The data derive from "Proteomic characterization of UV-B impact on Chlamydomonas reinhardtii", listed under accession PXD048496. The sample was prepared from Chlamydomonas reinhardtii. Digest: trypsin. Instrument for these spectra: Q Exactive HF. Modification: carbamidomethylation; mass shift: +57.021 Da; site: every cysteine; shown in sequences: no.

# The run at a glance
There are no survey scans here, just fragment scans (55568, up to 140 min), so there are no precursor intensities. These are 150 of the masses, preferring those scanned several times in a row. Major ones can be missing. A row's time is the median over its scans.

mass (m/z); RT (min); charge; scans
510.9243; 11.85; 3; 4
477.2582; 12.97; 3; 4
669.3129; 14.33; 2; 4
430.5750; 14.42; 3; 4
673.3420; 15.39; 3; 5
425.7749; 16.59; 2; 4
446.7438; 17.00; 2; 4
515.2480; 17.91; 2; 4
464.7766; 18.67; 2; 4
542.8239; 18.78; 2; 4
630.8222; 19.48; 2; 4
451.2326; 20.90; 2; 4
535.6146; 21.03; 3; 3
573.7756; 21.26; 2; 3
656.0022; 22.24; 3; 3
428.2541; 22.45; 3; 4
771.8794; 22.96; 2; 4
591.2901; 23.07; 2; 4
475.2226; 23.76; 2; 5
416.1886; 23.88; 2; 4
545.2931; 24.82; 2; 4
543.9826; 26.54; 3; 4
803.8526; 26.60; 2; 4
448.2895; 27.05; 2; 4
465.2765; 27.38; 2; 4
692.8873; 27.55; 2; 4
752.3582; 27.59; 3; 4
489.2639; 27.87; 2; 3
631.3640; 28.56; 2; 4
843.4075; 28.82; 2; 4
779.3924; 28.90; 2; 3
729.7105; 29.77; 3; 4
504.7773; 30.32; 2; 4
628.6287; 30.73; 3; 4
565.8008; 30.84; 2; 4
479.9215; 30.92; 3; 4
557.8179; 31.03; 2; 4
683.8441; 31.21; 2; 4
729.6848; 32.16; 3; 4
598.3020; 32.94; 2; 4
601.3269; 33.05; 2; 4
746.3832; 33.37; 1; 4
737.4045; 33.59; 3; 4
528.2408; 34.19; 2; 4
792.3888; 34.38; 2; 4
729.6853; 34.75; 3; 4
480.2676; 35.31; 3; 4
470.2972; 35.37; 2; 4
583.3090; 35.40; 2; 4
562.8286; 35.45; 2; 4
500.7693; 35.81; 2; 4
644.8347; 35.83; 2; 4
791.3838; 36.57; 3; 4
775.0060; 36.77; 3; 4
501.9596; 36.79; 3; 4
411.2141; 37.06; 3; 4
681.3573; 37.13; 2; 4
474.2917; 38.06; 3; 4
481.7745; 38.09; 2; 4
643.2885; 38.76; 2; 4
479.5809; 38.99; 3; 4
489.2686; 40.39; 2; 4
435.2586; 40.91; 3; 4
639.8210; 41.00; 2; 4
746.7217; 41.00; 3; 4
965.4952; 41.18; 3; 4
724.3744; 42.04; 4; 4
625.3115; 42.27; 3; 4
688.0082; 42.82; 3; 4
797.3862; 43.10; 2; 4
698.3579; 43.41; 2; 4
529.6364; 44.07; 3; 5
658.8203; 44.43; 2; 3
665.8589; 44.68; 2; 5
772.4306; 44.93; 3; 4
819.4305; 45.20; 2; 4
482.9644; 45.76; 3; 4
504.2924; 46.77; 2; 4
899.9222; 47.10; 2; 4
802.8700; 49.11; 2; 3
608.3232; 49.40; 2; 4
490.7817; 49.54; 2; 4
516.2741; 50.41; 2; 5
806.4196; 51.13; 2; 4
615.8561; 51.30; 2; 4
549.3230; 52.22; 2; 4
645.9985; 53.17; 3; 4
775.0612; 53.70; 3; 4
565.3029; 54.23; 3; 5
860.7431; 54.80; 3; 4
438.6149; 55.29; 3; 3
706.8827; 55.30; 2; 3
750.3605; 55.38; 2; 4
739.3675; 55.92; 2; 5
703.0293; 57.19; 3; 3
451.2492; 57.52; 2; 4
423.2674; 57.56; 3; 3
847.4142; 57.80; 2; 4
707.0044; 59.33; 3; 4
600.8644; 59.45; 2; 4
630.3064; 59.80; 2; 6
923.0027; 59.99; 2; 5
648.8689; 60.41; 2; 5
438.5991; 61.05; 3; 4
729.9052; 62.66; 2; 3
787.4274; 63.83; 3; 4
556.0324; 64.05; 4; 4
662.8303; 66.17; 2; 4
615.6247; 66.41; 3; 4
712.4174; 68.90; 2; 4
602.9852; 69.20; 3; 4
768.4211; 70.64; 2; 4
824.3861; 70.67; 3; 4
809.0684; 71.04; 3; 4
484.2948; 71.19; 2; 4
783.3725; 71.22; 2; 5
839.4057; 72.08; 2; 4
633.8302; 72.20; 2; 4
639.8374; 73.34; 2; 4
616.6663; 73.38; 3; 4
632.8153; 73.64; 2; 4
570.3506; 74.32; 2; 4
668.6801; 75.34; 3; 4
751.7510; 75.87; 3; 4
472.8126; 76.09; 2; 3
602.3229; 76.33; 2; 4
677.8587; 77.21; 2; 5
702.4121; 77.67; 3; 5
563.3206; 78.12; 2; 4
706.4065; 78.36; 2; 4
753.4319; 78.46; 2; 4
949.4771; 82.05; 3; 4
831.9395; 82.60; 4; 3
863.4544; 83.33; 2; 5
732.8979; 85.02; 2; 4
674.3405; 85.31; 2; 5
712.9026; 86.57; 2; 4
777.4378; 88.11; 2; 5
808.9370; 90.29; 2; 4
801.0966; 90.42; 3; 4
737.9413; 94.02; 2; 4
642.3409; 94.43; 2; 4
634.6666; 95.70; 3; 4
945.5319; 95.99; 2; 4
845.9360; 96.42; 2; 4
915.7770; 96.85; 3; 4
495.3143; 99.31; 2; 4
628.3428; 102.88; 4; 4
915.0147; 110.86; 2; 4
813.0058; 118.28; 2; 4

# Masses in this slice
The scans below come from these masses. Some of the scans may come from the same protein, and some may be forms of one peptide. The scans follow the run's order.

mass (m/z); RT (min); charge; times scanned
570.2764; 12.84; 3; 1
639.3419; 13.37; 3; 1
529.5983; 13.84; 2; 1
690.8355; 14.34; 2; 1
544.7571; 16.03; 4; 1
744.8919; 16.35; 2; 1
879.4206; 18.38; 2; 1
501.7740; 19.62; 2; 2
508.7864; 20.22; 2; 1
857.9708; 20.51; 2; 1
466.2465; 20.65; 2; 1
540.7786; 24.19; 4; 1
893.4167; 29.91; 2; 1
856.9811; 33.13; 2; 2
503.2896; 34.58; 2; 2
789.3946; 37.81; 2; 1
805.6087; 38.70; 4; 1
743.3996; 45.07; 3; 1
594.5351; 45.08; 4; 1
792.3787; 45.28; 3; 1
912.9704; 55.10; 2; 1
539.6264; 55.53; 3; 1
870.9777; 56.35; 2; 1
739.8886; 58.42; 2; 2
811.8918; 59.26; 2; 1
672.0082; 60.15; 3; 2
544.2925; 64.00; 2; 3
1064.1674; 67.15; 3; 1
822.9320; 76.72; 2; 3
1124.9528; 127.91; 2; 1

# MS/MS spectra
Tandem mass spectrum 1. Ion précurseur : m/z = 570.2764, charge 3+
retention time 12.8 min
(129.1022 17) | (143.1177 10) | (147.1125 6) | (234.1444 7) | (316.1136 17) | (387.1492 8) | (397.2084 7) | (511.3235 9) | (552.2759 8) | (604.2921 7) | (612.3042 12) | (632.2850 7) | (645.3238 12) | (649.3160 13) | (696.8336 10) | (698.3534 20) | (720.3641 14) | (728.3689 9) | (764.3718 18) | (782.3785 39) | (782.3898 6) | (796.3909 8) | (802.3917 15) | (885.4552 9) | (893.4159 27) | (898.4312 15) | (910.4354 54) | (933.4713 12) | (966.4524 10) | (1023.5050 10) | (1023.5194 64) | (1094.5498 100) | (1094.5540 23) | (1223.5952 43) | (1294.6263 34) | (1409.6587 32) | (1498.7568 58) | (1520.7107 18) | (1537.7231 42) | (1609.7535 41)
Best match: VAEDAEALQNRDYSK, 99%
From: Cytochrome P450 (CHLRE_01g027550v5, A0A2K3E6G3)
Matched peaks: {"y1 +K": 147.1125, "y2 +S": 234.1444, "y3 +Y": 397.2084, "y6 +NRD": 782.3785, "y7 +Q": 910.4354, "y8 +L": 1023.5194, "y9 +A": 1094.5540, "y10 +E": 1223.5952, "y10^2+": 612.3042, "y11 +A": 1294.6263, "y12 +D": 1409.6587, "y14 +AE": 1609.7535, "y1-H2O": 129.1022, "y6-H2O": 764.3718, "y7-NH3": 893.4159, "y13-H2O": 1520.7107, "a2": 143.1177, "internal AED": 316.1136, "internal AEDA": 387.1492}

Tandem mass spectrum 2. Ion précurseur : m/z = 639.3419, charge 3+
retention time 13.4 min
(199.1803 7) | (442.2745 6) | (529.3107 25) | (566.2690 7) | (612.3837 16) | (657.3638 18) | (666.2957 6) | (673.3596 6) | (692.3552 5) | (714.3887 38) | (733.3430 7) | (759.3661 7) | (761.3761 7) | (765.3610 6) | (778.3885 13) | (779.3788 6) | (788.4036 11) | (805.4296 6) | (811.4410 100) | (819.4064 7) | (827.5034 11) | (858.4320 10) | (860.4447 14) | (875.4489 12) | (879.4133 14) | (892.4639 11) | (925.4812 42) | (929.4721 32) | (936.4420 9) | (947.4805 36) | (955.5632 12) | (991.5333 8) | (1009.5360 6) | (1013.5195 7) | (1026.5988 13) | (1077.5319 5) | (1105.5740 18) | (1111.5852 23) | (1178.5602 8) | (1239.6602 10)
Best match: ILNAQHQSVNPGQSGPIR, 99%
From: Uncharacterized protein (CHLRE_16g685277v5, A8JA80)
Matched peaks: {"y4": 442.2745, "y5 +S": 529.3107, "y6 +Q": 657.3638, "y7 +G": 714.3887, "y8 +P": 811.4410, "y9 +N": 925.4812, "y11 +SV": 1111.5852, "y15^2+": 788.4036, "b7": 805.4296, "b8 +S": 892.4639, "b9 +V": 991.5333, "b10 +N": 1105.5740, "a2": 199.1803}

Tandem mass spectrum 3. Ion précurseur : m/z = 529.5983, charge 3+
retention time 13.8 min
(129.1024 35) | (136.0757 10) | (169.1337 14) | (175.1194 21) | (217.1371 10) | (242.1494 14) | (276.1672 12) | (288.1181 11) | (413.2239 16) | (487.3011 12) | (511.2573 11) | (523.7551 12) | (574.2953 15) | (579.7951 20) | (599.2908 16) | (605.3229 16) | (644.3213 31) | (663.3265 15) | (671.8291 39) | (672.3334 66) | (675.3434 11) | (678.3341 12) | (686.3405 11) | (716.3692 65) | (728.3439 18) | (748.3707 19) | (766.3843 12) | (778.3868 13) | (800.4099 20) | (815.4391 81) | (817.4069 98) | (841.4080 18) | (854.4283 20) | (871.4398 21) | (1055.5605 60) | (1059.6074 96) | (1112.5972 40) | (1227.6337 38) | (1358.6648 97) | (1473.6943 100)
Best match: LDAEAEERADLQAR, 90%
From: Kinesin associated protein (KAP, Q5G8B9)
Matched peaks: {"y1 +R": 175.1194, "y4 +LQA": 487.3011, "y10^2+": 579.7951, "y11^2+ +E": 644.3213, "y12 +A": 1358.6648, "y13 +D": 1473.6943, "y13-H2O^2+": 728.3439}

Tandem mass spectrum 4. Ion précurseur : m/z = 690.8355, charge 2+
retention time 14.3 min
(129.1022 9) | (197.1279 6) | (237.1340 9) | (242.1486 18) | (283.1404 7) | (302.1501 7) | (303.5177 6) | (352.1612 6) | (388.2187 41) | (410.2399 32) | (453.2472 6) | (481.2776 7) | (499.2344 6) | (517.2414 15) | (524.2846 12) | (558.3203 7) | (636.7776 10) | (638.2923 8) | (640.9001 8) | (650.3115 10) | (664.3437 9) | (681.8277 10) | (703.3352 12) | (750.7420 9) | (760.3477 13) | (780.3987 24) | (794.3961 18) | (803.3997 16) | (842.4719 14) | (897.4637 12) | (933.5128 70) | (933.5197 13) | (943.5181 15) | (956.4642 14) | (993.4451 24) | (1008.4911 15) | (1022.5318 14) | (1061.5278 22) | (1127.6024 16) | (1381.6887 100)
Best match: not identified

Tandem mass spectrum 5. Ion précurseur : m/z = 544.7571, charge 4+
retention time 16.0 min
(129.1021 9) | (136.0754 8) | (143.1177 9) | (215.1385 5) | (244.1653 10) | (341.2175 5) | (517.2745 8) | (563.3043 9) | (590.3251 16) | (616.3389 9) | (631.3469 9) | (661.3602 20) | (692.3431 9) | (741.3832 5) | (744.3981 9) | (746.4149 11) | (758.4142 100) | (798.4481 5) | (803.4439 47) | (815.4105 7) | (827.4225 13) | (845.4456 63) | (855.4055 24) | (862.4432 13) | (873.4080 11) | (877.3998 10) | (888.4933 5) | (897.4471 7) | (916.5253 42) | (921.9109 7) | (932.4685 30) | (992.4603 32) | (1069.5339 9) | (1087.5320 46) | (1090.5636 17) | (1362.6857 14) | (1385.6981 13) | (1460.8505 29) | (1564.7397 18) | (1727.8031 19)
Best match: AVYDYSDEKLHYEGPPHR, 90%
From: YdbS-like PH domain-containing protein (CHLRE_08g358540v5, A0A2K3DG80)
Matched peaks: {"y5": 563.3043, "y6 +E": 692.3431, "y7 +Y": 855.4055, "y8 +H": 992.4603, "y11 +EKL": 1362.6857, "y13 +SD": 1564.7397, "y14 +Y": 1727.8031, "y15^2+ +D": 921.9109, "y9-H2O": 1087.5320, "a2": 143.1177, "Y immonium": 136.0754}
Another precursor seems to contribute: GLLGCTIKPK/2 at m/z 543.82, with y2 244.1653, b4 341.2175, y6 746.4149, y7 803.4439, y8 916.5253

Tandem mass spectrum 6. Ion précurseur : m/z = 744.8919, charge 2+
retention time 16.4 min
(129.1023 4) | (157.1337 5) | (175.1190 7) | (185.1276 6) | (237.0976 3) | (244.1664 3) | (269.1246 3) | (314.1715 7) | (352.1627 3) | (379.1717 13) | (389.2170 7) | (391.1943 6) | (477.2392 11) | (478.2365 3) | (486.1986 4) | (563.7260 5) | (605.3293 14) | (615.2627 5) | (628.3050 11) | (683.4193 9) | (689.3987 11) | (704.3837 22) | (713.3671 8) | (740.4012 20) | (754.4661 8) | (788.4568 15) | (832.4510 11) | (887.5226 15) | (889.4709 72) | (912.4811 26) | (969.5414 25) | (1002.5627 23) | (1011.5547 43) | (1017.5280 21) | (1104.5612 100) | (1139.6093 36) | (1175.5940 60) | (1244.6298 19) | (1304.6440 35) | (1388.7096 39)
Best match: ALEASQGQVTLSER, 90%
From: Kinesin associated protein (KAP, Q5G8B9)
Matched peaks: {"y1 +R": 175.1190, "y3 +SE": 391.1943, "y5 +TL": 605.3293, "y6 +V": 704.3837, "y7 +Q": 832.4510, "y8 +G": 889.4709, "y9 +Q": 1017.5280, "y10 +S": 1104.5612, "y11 +A": 1175.5940, "y12 +E": 1304.6440, "b2 +AL": 185.1276, "b3 +E": 314.1715, "a2": 157.1337}

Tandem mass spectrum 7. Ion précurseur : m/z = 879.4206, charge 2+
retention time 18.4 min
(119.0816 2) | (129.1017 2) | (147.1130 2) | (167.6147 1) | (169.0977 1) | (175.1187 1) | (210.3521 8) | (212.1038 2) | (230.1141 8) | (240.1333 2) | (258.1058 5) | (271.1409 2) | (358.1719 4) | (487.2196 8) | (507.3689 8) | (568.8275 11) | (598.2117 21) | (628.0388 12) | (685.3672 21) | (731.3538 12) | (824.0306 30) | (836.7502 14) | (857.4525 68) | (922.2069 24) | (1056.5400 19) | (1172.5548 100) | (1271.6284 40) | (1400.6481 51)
Best match: TQQEVAEDYRLDYK, 90%
From: Golgi apparatus protein 1 (CHLRE_01g005050v5, A8JFZ2)
Matched peaks: {"y1 +K": 147.1130, "y6": 857.4525, "y9 +AED": 1172.5548, "y10 +V": 1271.6284, "b2 +TQ": 230.1141, "b3 +Q": 358.1719, "b4 +E": 487.2196, "y1-H2O": 129.1017, "b2-H2O": 212.1038}

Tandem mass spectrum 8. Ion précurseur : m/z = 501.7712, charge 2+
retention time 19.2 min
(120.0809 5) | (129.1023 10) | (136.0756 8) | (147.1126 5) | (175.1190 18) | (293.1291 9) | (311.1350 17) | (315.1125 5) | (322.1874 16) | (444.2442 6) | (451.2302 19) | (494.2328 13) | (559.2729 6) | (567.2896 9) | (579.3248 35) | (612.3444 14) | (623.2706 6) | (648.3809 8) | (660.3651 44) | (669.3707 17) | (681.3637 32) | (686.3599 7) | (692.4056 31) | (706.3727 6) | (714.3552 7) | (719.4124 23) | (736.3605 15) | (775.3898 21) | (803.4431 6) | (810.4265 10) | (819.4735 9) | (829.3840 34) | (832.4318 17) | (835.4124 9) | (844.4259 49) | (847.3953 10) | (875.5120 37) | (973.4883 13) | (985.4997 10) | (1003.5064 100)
Best match: (-17.03)-QAQLKEFR, 99%
From: Plant heme peroxidase family profile domain-containing protein (CHLRE_05g233900v5, A8JG56)
Matched peaks: {"y1 +R": 175.1190, "y2 +F": 322.1874, "y3 +E": 451.2302, "y4 +K": 579.3248, "y5 +L": 692.4056, "b3 +(-17.03)-QAQ": 311.1350, "y6-NH3": 803.4431, "F immonium": 120.0809}

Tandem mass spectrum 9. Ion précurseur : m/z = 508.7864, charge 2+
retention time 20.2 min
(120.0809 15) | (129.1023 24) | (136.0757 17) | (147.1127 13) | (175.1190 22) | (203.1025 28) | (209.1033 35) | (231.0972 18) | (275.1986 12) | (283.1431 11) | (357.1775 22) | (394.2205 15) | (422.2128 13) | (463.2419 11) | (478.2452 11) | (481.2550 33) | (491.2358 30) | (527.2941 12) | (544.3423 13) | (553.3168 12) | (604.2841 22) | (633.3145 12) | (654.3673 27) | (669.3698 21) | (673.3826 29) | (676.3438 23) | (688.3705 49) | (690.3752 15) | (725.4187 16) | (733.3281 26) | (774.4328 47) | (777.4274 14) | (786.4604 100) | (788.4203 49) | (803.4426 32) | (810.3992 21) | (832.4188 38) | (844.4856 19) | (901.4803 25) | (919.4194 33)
Best match: TELENVIAK, 99%
From: Golgi apparatus protein 1 (CHLRE_01g005050v5, A8JFZ2)
Matched peaks: {"y1 +K": 147.1127, "y5": 544.3423, "y6 +E": 673.3826, "y7 +L": 786.4604, "b2 +TE": 231.0972, "y1-H2O": 129.1023, "a2": 203.1025, "internal LEN": 357.1775}

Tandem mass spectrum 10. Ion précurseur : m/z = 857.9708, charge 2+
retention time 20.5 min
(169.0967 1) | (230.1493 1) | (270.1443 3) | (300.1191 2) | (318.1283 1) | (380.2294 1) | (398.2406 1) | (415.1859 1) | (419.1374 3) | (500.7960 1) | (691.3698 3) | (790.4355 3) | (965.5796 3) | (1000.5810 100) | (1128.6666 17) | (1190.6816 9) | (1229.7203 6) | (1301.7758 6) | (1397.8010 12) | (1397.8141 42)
Best match: (+27.99)-TSTPATKPIVQTSSLR, 35%; else another sequence or form, 65%
From: Uncharacterized protein (CHLRE_12g509750v5, A8IKI9), if the peptide is right
Matched peaks: {"y6": 691.3698, "y7 +V": 790.4355, "y9 +PI": 1000.5810, "y9^2+": 500.7960, "y10 +K": 1128.6666, "y11 +T": 1229.7203, "y13 +PA": 1397.8141, "b3 +(+27.99)-TST": 318.1283, "b4 +P": 415.1859, "b3-H2O": 300.1191, "internal PA": 169.0967, "internal TK": 230.1493, "internal TPA": 270.1443, "internal PATK": 398.2406}

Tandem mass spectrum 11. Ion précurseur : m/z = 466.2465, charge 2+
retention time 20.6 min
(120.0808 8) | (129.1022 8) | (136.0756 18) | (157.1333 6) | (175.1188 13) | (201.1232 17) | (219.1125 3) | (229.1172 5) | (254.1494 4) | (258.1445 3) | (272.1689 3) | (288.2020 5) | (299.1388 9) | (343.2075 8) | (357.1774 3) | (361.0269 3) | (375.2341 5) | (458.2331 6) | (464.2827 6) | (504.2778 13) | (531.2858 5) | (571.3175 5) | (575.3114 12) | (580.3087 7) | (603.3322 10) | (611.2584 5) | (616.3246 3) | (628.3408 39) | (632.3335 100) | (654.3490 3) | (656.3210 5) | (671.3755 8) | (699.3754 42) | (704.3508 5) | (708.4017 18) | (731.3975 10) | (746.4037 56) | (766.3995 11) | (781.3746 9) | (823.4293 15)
Best match: (+27.99)-ATVGAELSR, 85%; else another sequence or form, 15%
From: Uncharacterized protein (CHLRE_01g013700v5, A8HPF4)
Matched peaks: {"y1 +R": 175.1188, "y3 +LS": 375.2341, "y4 +E": 504.2778, "y5 +A": 575.3114, "y6 +G": 632.3335, "y7 +V": 731.3975, "b4": 357.1774, "internal TVG": 258.1445}

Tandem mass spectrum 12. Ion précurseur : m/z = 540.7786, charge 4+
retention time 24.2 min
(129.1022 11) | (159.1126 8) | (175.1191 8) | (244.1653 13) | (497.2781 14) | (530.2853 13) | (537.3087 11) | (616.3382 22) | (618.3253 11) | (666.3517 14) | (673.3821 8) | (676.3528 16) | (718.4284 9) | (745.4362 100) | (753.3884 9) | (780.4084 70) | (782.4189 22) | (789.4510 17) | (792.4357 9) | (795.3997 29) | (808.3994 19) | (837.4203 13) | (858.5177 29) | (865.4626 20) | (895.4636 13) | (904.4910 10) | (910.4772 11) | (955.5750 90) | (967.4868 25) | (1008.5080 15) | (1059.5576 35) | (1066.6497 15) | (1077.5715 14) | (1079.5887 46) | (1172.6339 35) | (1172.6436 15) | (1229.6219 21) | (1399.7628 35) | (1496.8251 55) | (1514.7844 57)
Best match: SVSDTSSPGAVLGCLKDNKPK, 90%
From: Golgi apparatus protein 1 (CHLRE_01g005050v5, A8JFZ2)
Matched peaks: {"y2 +PK": 244.1653, "y9": 1059.5576, "y9^2+": 530.2853, "y10 +L": 1172.6436, "y13 +GAV": 1399.7628, "y14 +P": 1496.8251, "y15^2+ +S": 792.4357, "y1-H2O": 129.1022, "a2": 159.1126}

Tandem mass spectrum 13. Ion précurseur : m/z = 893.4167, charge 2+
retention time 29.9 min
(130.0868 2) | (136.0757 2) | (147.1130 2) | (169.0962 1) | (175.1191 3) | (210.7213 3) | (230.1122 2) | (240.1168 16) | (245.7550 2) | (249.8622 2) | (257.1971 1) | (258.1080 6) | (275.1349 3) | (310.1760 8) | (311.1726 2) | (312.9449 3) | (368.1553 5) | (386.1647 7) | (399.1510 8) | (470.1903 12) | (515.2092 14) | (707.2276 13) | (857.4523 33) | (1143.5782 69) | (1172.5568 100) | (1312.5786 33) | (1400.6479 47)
Relative to scan 7, the neutral mass is about 27.99 Da heavier. Shared peaks include that scan's y1, y6 and y9. Shifted by that mass: scan 7's b2 to 258.1080, b3 to 386.1647, b4 to 515.2092.
Best match: (+27.99)-TQQEVAEDYRLDYK, 85%; else another sequence or form, 15%
From: Golgi apparatus protein 1 (CHLRE_01g005050v5, A8JFZ2)
Matched peaks: {"y1 +K": 147.1130, "y2 +Y": 310.1760, "y6": 857.4523, "y9 +AED": 1172.5568, "b2 +(+27.99)-TQ": 258.1080, "b3 +Q": 386.1647, "b4 +E": 515.2092, "y1-NH3": 130.0868, "b3-H2O": 368.1553, "a2": 230.1122, "Y immonium": 136.0757}

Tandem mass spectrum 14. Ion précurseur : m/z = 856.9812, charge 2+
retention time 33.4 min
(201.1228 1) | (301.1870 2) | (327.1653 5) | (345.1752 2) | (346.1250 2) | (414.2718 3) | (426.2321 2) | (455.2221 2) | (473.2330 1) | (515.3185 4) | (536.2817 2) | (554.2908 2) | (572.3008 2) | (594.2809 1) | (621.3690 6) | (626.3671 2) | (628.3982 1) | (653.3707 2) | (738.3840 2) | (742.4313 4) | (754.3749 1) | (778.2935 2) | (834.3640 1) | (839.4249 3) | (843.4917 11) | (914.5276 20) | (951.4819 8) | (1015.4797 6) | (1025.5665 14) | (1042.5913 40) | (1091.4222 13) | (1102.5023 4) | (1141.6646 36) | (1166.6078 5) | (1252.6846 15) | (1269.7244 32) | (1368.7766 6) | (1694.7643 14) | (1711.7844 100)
Best match: VTGSVQVQATNLTLGPK, 99%
From: Uncharacterized protein (CHLRE_01g013700v5, A8HPF4)
Matched peaks: {"y3 +GPK": 301.1870, "y4 +L": 414.2718, "y5 +T": 515.3185, "y6 +L": 628.3982, "y7 +N": 742.4313, "y8 +T": 843.4917, "y9 +A": 914.5276, "y10 +Q": 1042.5913, "y11 +V": 1141.6646, "y12 +Q": 1269.7244, "y13 +V": 1368.7766, "b2 +VT": 201.1228, "b4 +GS": 345.1752, "b6 +VQ": 572.3008, "y10-NH3": 1025.5665, "y12-NH3": 1252.6846, "y12-H2O^2+": 626.3671, "b4-H2O": 327.1653, "b5-H2O": 426.2321, "b6-H2O": 554.2908, "b7-H2O": 653.3707}

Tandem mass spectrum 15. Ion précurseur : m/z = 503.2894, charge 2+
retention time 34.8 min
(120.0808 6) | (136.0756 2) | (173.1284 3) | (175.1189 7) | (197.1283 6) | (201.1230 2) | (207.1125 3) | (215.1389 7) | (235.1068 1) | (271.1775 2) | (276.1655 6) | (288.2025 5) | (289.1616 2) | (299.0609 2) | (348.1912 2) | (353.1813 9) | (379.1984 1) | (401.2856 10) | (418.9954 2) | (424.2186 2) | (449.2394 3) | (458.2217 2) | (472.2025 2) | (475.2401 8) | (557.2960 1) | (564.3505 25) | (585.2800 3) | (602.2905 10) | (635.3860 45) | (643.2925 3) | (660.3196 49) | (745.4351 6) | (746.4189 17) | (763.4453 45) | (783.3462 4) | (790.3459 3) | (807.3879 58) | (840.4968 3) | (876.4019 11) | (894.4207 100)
Best match: ELQAYILR, 99%
From: YdbS-like PH domain-containing protein (CHLRE_08g358540v5, A0A2K3DG80)
Matched peaks: {"y1 +R": 175.1189, "y2 +L": 288.2025, "y3 +I": 401.2856, "y4 +Y": 564.3505, "y5 +A": 635.3860, "y6 +Q": 763.4453, "y2-NH3": 271.1775, "y6-NH3": 746.4189, "b3-H2O": 353.1813, "b4-H2O": 424.2186, "a2": 215.1389, "internal AYI": 348.1912, "Y immonium": 136.0756}

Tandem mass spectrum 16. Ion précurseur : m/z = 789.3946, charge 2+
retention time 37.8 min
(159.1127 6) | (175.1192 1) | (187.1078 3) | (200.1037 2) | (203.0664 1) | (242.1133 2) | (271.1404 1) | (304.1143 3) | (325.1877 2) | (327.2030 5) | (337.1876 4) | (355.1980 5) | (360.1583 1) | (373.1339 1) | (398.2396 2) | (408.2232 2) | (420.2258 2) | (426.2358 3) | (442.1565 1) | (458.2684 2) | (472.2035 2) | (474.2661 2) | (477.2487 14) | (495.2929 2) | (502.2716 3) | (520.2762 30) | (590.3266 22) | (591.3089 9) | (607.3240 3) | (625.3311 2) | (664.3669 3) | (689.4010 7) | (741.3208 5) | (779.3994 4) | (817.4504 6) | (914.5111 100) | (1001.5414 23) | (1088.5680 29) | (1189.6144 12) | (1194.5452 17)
Relative to scan 12, the neutral mass is about 582.31 Da lighter. Moved by the same mass: that scan's y9 to 477.2487 (y4 here), y10 to 590.3266 (y5 here), y13 to 817.4504 (y8 here), y14 to 914.5111 (y9 here).
Best match: SVSDTSSPGAVLGCLK, 99%
From: Golgi apparatus protein 1 (CHLRE_01g005050v5, A8JFZ2)
Matched peaks: {"y3 +CLK": 420.2258, "y4 +G": 477.2487, "y5 +L": 590.3266, "y6 +V": 689.4010, "y8 +GA": 817.4504, "y9 +P": 914.5111, "y10 +S": 1001.5414, "y11 +S": 1088.5680, "y12 +T": 1189.6144, "b2 +SV": 187.1078, "b5-H2O": 472.2035, "a2": 159.1127, "internal SD": 203.0664, "internal SPG": 242.1133, "internal SDT": 304.1143, "internal PGAV": 325.1877, "internal PGAVLG": 495.2929}

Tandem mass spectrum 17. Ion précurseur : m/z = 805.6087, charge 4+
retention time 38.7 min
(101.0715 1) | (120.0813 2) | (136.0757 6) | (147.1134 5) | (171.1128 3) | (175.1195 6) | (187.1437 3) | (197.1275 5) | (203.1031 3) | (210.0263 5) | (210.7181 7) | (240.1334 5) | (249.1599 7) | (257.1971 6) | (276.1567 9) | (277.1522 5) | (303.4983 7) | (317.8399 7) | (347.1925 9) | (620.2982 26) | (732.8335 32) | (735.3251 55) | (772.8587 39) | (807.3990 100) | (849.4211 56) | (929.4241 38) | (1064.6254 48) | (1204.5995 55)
Best match: LYTACKDDVSNLCKDADSGEEIDCLAEK, 60%; else another sequence or form, 40%
From: Golgi apparatus protein 1 (CHLRE_01g005050v5, A8JFZ2), if the peptide is right
Matched peaks: {"y1 +K": 147.1134, "y2 +E": 276.1567, "y3 +A": 347.1925, "y5 +CL": 620.2982, "y6 +D": 735.3251, "b2 +LY": 277.1522, "a2": 249.1599, "Y immonium": 136.0757}

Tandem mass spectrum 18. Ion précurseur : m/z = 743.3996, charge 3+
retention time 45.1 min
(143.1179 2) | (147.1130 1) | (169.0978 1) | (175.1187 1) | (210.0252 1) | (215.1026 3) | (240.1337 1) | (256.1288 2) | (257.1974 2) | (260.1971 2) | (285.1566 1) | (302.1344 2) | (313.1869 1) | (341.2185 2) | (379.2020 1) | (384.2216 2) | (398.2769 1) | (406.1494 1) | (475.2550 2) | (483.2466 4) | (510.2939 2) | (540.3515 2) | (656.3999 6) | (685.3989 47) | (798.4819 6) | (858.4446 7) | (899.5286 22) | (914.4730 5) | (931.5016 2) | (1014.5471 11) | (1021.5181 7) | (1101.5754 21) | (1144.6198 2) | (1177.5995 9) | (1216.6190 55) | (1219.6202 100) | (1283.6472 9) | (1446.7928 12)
Best match: VDSPAAAAVKVPTYDSPVAEIK, 90%
From: Plant heme peroxidase family profile domain-containing protein (CHLRE_05g233900v5, A8JG56)
Matched peaks: {"y1 +K": 147.1130, "y2 +I": 260.1971, "y6": 656.3999, "y9 +YDS": 1021.5181, "y11 +PT": 1219.6202, "y13 +KV": 1446.7928, "b2 +VD": 215.1026, "b3 +S": 302.1344, "internal PAA": 240.1337, "internal SPA": 256.1288, "internal AAAA": 285.1566, "internal AAAV": 313.1869, "internal AVKV": 398.2769, "internal PVAEI": 510.2939}
Another precursor seems to contribute: GIVDSDTLPLNVSR/2 at m/z 743.40, with y1 175.1187, y6 685.3989, y7 798.4819, y8 899.5286, y11 1216.6190

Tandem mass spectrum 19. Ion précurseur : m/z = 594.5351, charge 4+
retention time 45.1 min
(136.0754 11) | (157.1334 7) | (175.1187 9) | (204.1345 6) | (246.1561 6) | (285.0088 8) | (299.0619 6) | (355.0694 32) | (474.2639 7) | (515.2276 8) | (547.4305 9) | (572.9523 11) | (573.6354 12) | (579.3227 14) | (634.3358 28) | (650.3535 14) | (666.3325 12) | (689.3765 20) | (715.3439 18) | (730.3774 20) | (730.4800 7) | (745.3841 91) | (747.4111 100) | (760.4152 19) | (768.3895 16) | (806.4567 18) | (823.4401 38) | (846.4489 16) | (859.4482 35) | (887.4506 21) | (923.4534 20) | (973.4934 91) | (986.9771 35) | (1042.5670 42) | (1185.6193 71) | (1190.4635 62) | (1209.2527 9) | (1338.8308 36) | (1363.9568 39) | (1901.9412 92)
Best match: ADESAGGAAADKEAEELAKEVEGK, 90%
From: RanBD1 domain-containing protein (CHLRE_09g394450v5, A0A2K3DD98)
Matched peaks: {"y2 +GK": 204.1345, "y6": 689.3765, "y7 +A": 760.4152, "y12^2+": 666.3325, "y13^2+ +K": 730.3774, "y16^3+ +AAD": 572.9523, "y19 +GGA": 1901.9412, "y20^2+ +A": 986.9771}

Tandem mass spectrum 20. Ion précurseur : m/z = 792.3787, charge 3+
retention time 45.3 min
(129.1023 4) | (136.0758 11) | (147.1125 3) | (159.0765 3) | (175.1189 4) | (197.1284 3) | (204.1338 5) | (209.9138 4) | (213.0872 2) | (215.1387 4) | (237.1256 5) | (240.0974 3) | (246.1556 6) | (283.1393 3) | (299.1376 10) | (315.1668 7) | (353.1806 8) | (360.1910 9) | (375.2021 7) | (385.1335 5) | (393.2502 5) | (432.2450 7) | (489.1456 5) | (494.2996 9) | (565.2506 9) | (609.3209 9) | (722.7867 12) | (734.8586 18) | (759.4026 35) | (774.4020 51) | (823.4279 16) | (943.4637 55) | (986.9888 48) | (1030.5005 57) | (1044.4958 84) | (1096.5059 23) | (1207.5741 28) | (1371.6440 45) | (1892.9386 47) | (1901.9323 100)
Same neutral mass as scan 19, at another charge and at about the same time. Shared peaks include scan 19's y2, y19 and y20^2+.
Best match: ADESAGGAAADKEAEELAKEVEGK, 90%
From: RanBD1 domain-containing protein (CHLRE_09g394450v5, A0A2K3DD98)
Matched peaks: {"y1 +K": 147.1125, "y2 +G": 204.1338, "y4 +VE": 432.2450, "y15^2+": 823.4279, "y19": 1901.9323, "y20^2+ +A": 986.9888, "y21^2+ +S": 1030.5005, "y1-H2O": 129.1023, "y3-H2O": 315.1668, "b4-H2O": 385.1335, "a2": 159.0765}

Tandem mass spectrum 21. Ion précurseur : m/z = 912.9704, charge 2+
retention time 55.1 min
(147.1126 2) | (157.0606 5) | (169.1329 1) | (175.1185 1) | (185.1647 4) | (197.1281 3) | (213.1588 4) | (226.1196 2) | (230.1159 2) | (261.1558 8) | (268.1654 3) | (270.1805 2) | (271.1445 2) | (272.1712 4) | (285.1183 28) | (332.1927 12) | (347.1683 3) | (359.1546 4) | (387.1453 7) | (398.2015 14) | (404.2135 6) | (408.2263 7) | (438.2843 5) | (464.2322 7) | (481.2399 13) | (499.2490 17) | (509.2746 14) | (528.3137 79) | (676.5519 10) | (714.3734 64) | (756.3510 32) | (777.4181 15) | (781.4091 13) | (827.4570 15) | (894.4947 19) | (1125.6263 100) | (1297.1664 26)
Best match: (+27.99)-GAQLTQEELLGEPVAGGK, 90%
From: YdbS-like PH domain-containing protein (CHLRE_08g358540v5, A0A2K3DG80)
Matched peaks: {"y1 +K": 147.1126, "y3 +GG": 261.1558, "y4 +A": 332.1927, "y6 +PV": 528.3137, "y8 +GE": 714.3734, "y9 +L": 827.4570, "b2 +(+27.99)-GA": 157.0606, "b3 +Q": 285.1183, "b4 +L": 398.2015, "b5 +T": 499.2490, "b7 +QE": 756.3510, "b5-H2O": 481.2399, "internal PV-CO": 169.1329, "internal PV": 197.1281, "internal PVA": 268.1654, "internal TQE": 359.1546}

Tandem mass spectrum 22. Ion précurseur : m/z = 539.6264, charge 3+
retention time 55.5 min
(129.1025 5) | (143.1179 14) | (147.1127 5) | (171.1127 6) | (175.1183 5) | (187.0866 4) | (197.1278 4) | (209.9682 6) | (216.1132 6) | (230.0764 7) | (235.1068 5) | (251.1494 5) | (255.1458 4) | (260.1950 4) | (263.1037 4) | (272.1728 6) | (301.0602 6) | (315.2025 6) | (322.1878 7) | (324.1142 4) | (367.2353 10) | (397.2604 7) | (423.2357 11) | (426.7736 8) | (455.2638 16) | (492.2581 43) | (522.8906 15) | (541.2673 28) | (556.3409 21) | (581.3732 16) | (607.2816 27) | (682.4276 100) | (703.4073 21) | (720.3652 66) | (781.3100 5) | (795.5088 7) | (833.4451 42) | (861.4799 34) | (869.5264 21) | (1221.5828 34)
Best match: GLLGGDAATGTFQLAPK, 90%
From: Uncharacterized protein (CHLRE_01g013700v5, A8HPF4)
Matched peaks: {"y1 +K": 147.1127, "y3 +AP": 315.2025, "y5 +QL": 556.3409, "y6 +F": 703.4073, "y8 +GT": 861.4799, "b2 +GL": 171.1127, "y1-H2O": 129.1025, "a2": 143.1179}
Another precursor seems to contribute: GWLLDGYPR/2 at m/z 538.78, with y1 175.1183, y2 272.1728, y4 492.2581, y5 607.2816, y6 720.3652, y7 833.4451

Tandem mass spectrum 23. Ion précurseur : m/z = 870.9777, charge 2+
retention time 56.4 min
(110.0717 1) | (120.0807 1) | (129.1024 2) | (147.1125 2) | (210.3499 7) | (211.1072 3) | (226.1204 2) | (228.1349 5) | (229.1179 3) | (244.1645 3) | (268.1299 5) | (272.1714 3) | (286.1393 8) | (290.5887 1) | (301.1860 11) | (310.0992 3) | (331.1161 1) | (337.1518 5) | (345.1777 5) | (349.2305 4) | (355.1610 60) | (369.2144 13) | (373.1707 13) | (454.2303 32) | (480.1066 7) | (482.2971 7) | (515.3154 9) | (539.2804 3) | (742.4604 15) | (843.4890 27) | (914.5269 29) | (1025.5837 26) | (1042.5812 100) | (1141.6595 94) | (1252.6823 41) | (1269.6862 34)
Against scan 14, this peptide measures about 27.99 Da heavier. Shared peaks include scan 14's y3, y5, y8, y9, y10 and y11. Shifted by that mass: scan 14's b2 to 229.1179, b4 to 373.1707.
Best match: (+27.99)-VTGSVQVQATNLTLGPK, 90%
From: Uncharacterized protein (CHLRE_01g013700v5, A8HPF4)
Matched peaks: {"y1 +K": 147.1125, "y2 +P": 244.1645, "y3 +G": 301.1860, "y5 +TL": 515.3154, "y8 +TNL": 843.4890, "y9 +A": 914.5269, "y10 +Q": 1042.5812, "y11 +V": 1141.6595, "b2 +(+27.99)-VT": 229.1179, "b3 +G": 286.1393, "b4 +S": 373.1707, "y1-H2O": 129.1024, "y12-NH3": 1252.6823, "b2-H2O": 211.1072, "b3-H2O": 268.1299, "b4-H2O": 355.1610, "b5-H2O": 454.2303, "a4": 345.1777, "internal VQ": 228.1349, "internal TLGP": 369.2144}

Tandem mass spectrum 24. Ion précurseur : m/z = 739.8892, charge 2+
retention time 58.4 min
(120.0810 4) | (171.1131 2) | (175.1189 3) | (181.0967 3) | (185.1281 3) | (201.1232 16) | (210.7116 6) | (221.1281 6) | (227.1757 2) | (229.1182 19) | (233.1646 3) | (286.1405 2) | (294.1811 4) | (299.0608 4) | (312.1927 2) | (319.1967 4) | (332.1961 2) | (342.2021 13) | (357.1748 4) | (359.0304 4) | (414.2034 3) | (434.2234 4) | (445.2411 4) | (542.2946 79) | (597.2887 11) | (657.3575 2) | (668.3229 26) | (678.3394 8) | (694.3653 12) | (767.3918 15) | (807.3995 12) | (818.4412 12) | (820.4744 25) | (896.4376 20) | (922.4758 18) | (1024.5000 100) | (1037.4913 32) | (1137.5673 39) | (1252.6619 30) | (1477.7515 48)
Best match: DILLGAEVAYDTAK, 99%
From: Uncharacterized protein (CHLRE_01g013700v5, A8HPF4)
Matched peaks: {"y3 +TAK": 319.1967, "y4 +D": 434.2234, "y5 +Y": 597.2887, "y6 +A": 668.3229, "y7 +V": 767.3918, "y8 +E": 896.4376, "y10 +GA": 1024.5000, "y11 +L": 1137.5673, "b2 +DI": 229.1182, "b3 +L": 342.2021, "a2": 201.1232, "internal LG": 171.1131, "internal IL": 227.1757, "internal GAEV": 357.1748}

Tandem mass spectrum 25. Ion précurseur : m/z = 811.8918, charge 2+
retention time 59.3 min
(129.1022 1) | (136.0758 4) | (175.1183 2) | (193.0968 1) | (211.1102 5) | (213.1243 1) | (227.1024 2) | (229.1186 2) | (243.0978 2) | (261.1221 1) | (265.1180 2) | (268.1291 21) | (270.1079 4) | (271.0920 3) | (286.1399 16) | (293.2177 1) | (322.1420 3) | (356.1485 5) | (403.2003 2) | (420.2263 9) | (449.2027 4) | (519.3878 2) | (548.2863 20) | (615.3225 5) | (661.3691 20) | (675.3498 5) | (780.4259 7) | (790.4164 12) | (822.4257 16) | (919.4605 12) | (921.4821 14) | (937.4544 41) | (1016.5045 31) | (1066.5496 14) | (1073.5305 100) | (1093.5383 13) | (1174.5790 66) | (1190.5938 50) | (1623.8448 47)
Best match: unidentified

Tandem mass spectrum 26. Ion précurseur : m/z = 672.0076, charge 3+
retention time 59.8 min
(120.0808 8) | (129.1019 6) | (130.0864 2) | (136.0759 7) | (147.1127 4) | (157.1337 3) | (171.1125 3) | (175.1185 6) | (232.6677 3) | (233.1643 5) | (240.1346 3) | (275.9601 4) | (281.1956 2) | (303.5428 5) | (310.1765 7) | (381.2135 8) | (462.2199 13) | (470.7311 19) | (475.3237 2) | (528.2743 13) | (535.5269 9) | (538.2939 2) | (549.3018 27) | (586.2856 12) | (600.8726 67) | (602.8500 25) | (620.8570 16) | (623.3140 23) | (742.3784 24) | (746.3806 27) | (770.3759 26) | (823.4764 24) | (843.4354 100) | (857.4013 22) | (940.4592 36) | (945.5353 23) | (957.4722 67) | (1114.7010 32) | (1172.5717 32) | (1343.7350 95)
Best match: KEHEVFTSVNPFAFAYK, 99%
From: Uncharacterized protein (CHLRE_12g509750v5, A8IKI9)
Matched peaks: {"y1 +K": 147.1127, "y2 +Y": 310.1765, "y3 +A": 381.2135, "y4 +F": 528.2743, "y6 +FA": 746.3806, "y7 +P": 843.4354, "y8 +N": 957.4722, "b5": 623.3140, "b6 +F": 770.3759, "b10^2+": 586.2856, "y1-H2O": 129.1019, "y1-NH3": 130.0864, "b2-H2O": 240.1346, "b8-H2O": 940.4592, "b8-H2O^2+": 470.7311, "a6": 742.3784, "F immonium": 120.0808, "Y immonium": 136.0759}

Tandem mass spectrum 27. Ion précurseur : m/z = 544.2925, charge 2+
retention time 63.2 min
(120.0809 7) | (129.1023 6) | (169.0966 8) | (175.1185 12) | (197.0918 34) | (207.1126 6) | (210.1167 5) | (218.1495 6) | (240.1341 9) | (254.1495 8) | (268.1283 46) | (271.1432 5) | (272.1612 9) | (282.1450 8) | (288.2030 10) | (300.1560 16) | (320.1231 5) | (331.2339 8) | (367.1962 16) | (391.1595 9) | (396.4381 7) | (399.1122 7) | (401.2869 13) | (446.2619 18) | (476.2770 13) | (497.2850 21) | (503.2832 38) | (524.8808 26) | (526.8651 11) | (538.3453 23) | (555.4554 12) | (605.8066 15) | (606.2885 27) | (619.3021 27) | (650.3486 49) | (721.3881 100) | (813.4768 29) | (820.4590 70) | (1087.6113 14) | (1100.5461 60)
Best match: (+27.99)-PAAVAFGDIAK, 90%
From: Uncharacterized protein (CHLRE_01g013700v5, A8HPF4)
Matched peaks: {"y2 +AK": 218.1495, "y3 +I": 331.2339, "y4 +D": 446.2619, "y5 +G": 503.2832, "y6 +F": 650.3486, "y7 +A": 721.3881, "y8 +V": 820.4590, "b2 +(+27.99)-PA": 197.0918, "b3 +A": 268.1283, "b4 +V": 367.1962, "y1-H2O": 129.1023, "a2": 169.0966, "a3": 240.1341, "internal DIA": 300.1560, "internal FGD": 320.1231, "internal AFGD": 391.1595, "F immonium": 120.0809}

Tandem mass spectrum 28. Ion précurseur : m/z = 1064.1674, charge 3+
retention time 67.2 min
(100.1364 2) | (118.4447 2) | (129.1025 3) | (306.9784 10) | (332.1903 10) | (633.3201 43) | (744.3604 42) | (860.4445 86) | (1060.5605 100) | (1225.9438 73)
Best match: DGLKQPEAGASSSDEELSEAETVVQSVDAGGK, 60%; else another sequence or form, 40%
From: GDT1 family protein (CHLRE_16g660000v5, A0A2K3CTG2), if the peptide is right
Matched peaks: {"y4": 332.1903, "y7 +SVD": 633.3201, "y9 +VQ": 860.4445, "y11 +TV": 1060.5605, "y1-H2O": 129.1025, "y8-NH3": 744.3604}

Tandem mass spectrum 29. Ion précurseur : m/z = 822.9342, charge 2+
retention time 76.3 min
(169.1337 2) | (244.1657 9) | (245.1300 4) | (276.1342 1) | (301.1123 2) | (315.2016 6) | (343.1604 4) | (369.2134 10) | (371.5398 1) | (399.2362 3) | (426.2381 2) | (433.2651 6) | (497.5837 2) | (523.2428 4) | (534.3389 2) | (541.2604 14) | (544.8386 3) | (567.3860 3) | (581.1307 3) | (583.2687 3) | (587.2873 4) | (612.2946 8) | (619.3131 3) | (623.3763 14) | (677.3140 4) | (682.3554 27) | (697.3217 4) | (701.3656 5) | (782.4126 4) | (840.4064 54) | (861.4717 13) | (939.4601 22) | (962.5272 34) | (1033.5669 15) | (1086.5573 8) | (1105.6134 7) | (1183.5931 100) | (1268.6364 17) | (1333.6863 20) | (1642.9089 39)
Best match: (+27.99)-GLLGGDAATGTFQLAPK, 90%
From: Uncharacterized protein (CHLRE_01g013700v5, A8HPF4)
Matched peaks: {"y2 +PK": 244.1657, "y3 +A": 315.2016, "y8": 861.4717, "y9 +T": 962.5272, "y10 +A": 1033.5669, "y14": 1333.6863, "b4": 369.2134, "b5 +G": 426.2381, "b6 +D": 541.2604, "b7 +A": 612.2946, "b6-H2O": 523.2428, "internal GGDA": 301.1123, "internal LGGD": 343.1604}

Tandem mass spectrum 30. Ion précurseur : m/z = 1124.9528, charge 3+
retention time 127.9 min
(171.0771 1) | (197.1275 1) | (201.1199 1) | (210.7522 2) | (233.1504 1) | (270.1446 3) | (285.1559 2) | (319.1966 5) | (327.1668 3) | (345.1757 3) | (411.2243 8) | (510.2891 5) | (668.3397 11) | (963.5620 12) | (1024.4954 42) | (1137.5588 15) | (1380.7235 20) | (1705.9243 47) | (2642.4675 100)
Best match: STVGLNASPVVDVALATAVKDILLGAEVAYDTAK at M+1, 60%; else another sequence or form, 40%
From: Uncharacterized protein (CHLRE_01g013700v5, A8HPF4), if the peptide is right
Matched peaks: {"y3 +TAK": 319.1966, "y10": 1024.4954, "y11 +L": 1137.5588, "y16": 1705.9243, "y26": 2642.4675, "b4": 345.1757, "y2-NH3": 201.1199, "b2-H2O": 171.0771, "b3-H2O": 270.1446, "b4-H2O": 327.1668, "internal PV": 197.1275, "internal GLN": 285.1559, "internal PVVD": 411.2243, "internal PVVDV": 510.2891}

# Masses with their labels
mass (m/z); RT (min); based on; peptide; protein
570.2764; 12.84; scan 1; VAEDAEALQNRDYSK; Cytochrome P450 (A0A2K3E6G3)
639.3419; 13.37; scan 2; ILNAQHQSVNPGQSGPIR; Uncharacterized protein (A8JA80)
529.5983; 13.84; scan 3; LDAEAEERADLQAR; KAP
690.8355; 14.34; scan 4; no label; -
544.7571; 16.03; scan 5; AVYDYSDEKLHYEGPPHR; YdbS-like PH domain-containing protein (A0A2K3DG80)
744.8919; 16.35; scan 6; ALEASQGQVTLSER; KAP
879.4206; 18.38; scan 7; TQQEVAEDYRLDYK; Golgi apparatus protein 1 (A8JFZ2)
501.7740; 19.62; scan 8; (-17.03)-QAQLKEFR; Plant heme peroxidase family profile domain-containing protein (A8JG56)
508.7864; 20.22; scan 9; TELENVIAK; Golgi apparatus protein 1 (A8JFZ2)
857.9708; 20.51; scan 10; (+27.99)-TSTPATKPIVQTSSLR (only a guess); Uncharacterized protein (A8IKI9), if the peptide is right
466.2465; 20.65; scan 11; (+27.99)-ATVGAELSR; Uncharacterized protein (A8HPF4)
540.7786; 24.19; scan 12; SVSDTSSPGAVLGCLKDNKPK; Golgi apparatus protein 1 (A8JFZ2)
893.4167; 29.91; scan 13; (+27.99)-TQQEVAEDYRLDYK; Golgi apparatus protein 1 (A8JFZ2)
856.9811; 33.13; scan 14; VTGSVQVQATNLTLGPK; Uncharacterized protein (A8HPF4)
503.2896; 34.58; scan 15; ELQAYILR; YdbS-like PH domain-containing protein (A0A2K3DG80)
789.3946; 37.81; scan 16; SVSDTSSPGAVLGCLK; Golgi apparatus protein 1 (A8JFZ2)
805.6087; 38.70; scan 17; LYTACKDDVSNLCKDADSGEEIDCLAEK (uncertain); Golgi apparatus protein 1 (A8JFZ2), if the peptide is right
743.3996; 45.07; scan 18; VDSPAAAAVKVPTYDSPVAEIK; Plant heme peroxidase family profile domain-containing protein (A8JG56)
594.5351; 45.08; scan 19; ADESAGGAAADKEAEELAKEVEGK; RanBD1 domain-containing protein (A0A2K3DD98)
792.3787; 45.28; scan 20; ADESAGGAAADKEAEELAKEVEGK; RanBD1 domain-containing protein (A0A2K3DD98)
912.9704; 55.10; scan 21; (+27.99)-GAQLTQEELLGEPVAGGK; YdbS-like PH domain-containing protein (A0A2K3DG80)
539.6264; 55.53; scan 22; GLLGGDAATGTFQLAPK; Uncharacterized protein (A8HPF4)
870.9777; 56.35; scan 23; (+27.99)-VTGSVQVQATNLTLGPK; Uncharacterized protein (A8HPF4)
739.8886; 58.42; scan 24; DILLGAEVAYDTAK; Uncharacterized protein (A8HPF4)
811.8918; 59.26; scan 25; no label; -
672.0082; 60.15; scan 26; KEHEVFTSVNPFAFAYK; Uncharacterized protein (A8IKI9)
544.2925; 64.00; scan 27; (+27.99)-PAAVAFGDIAK; Uncharacterized protein (A8HPF4)
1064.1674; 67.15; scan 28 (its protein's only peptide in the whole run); DGLKQPEAGASSSDEELSEAETVVQSVDAGGK (uncertain); GDT1 family protein (A0A2K3CTG2), if the peptide is right (rests on one peptide)
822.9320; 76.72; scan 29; (+27.99)-GLLGGDAATGTFQLAPK; Uncharacterized protein (A8HPF4)
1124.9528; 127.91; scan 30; STVGLNASPVVDVALATAVKDILLGAEVAYDTAK at M+1 (uncertain); Uncharacterized protein (A8HPF4), if the peptide is right

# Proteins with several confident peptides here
- Scans 3 and 6: 2 peptides of Kinesin associated protein (KAP, Q5G8B9). These scans cover residues 170-183 and 325-338 of its 847 residues.
- Scans 5, 15 and 21: 3 peptides of YdbS-like PH domain-containing protein (CHLRE_08g358540v5, A0A2K3DG80). These scans cover residues 89-106, 200-207 and 223-240 of its 247 residues.
- Scans 7, 9, 12, 13 and 16: 4 peptides of Golgi apparatus protein 1 (CHLRE_01g005050v5, A8JFZ2). These scans cover residues 138-158, 170-183 and 281-289 of its 870 residues. Scan 17 may belong here too.
- Scans 8 and 18: 2 peptides of Plant heme peroxidase family profile domain-containing protein (CHLRE_05g233900v5, A8JG56). These scans cover residues 79-86 and 220-241 of its 347 residues.
- Scans 11, 14, 22, 23, 24, 27 and 29: 5 peptides of Uncharacterized protein (CHLRE_01g013700v5, A8HPF4). These scans cover residues 2-12, 16-32, 146-159, 201-209 and 256-272 of its 280 residues. Scan 30 may belong here too.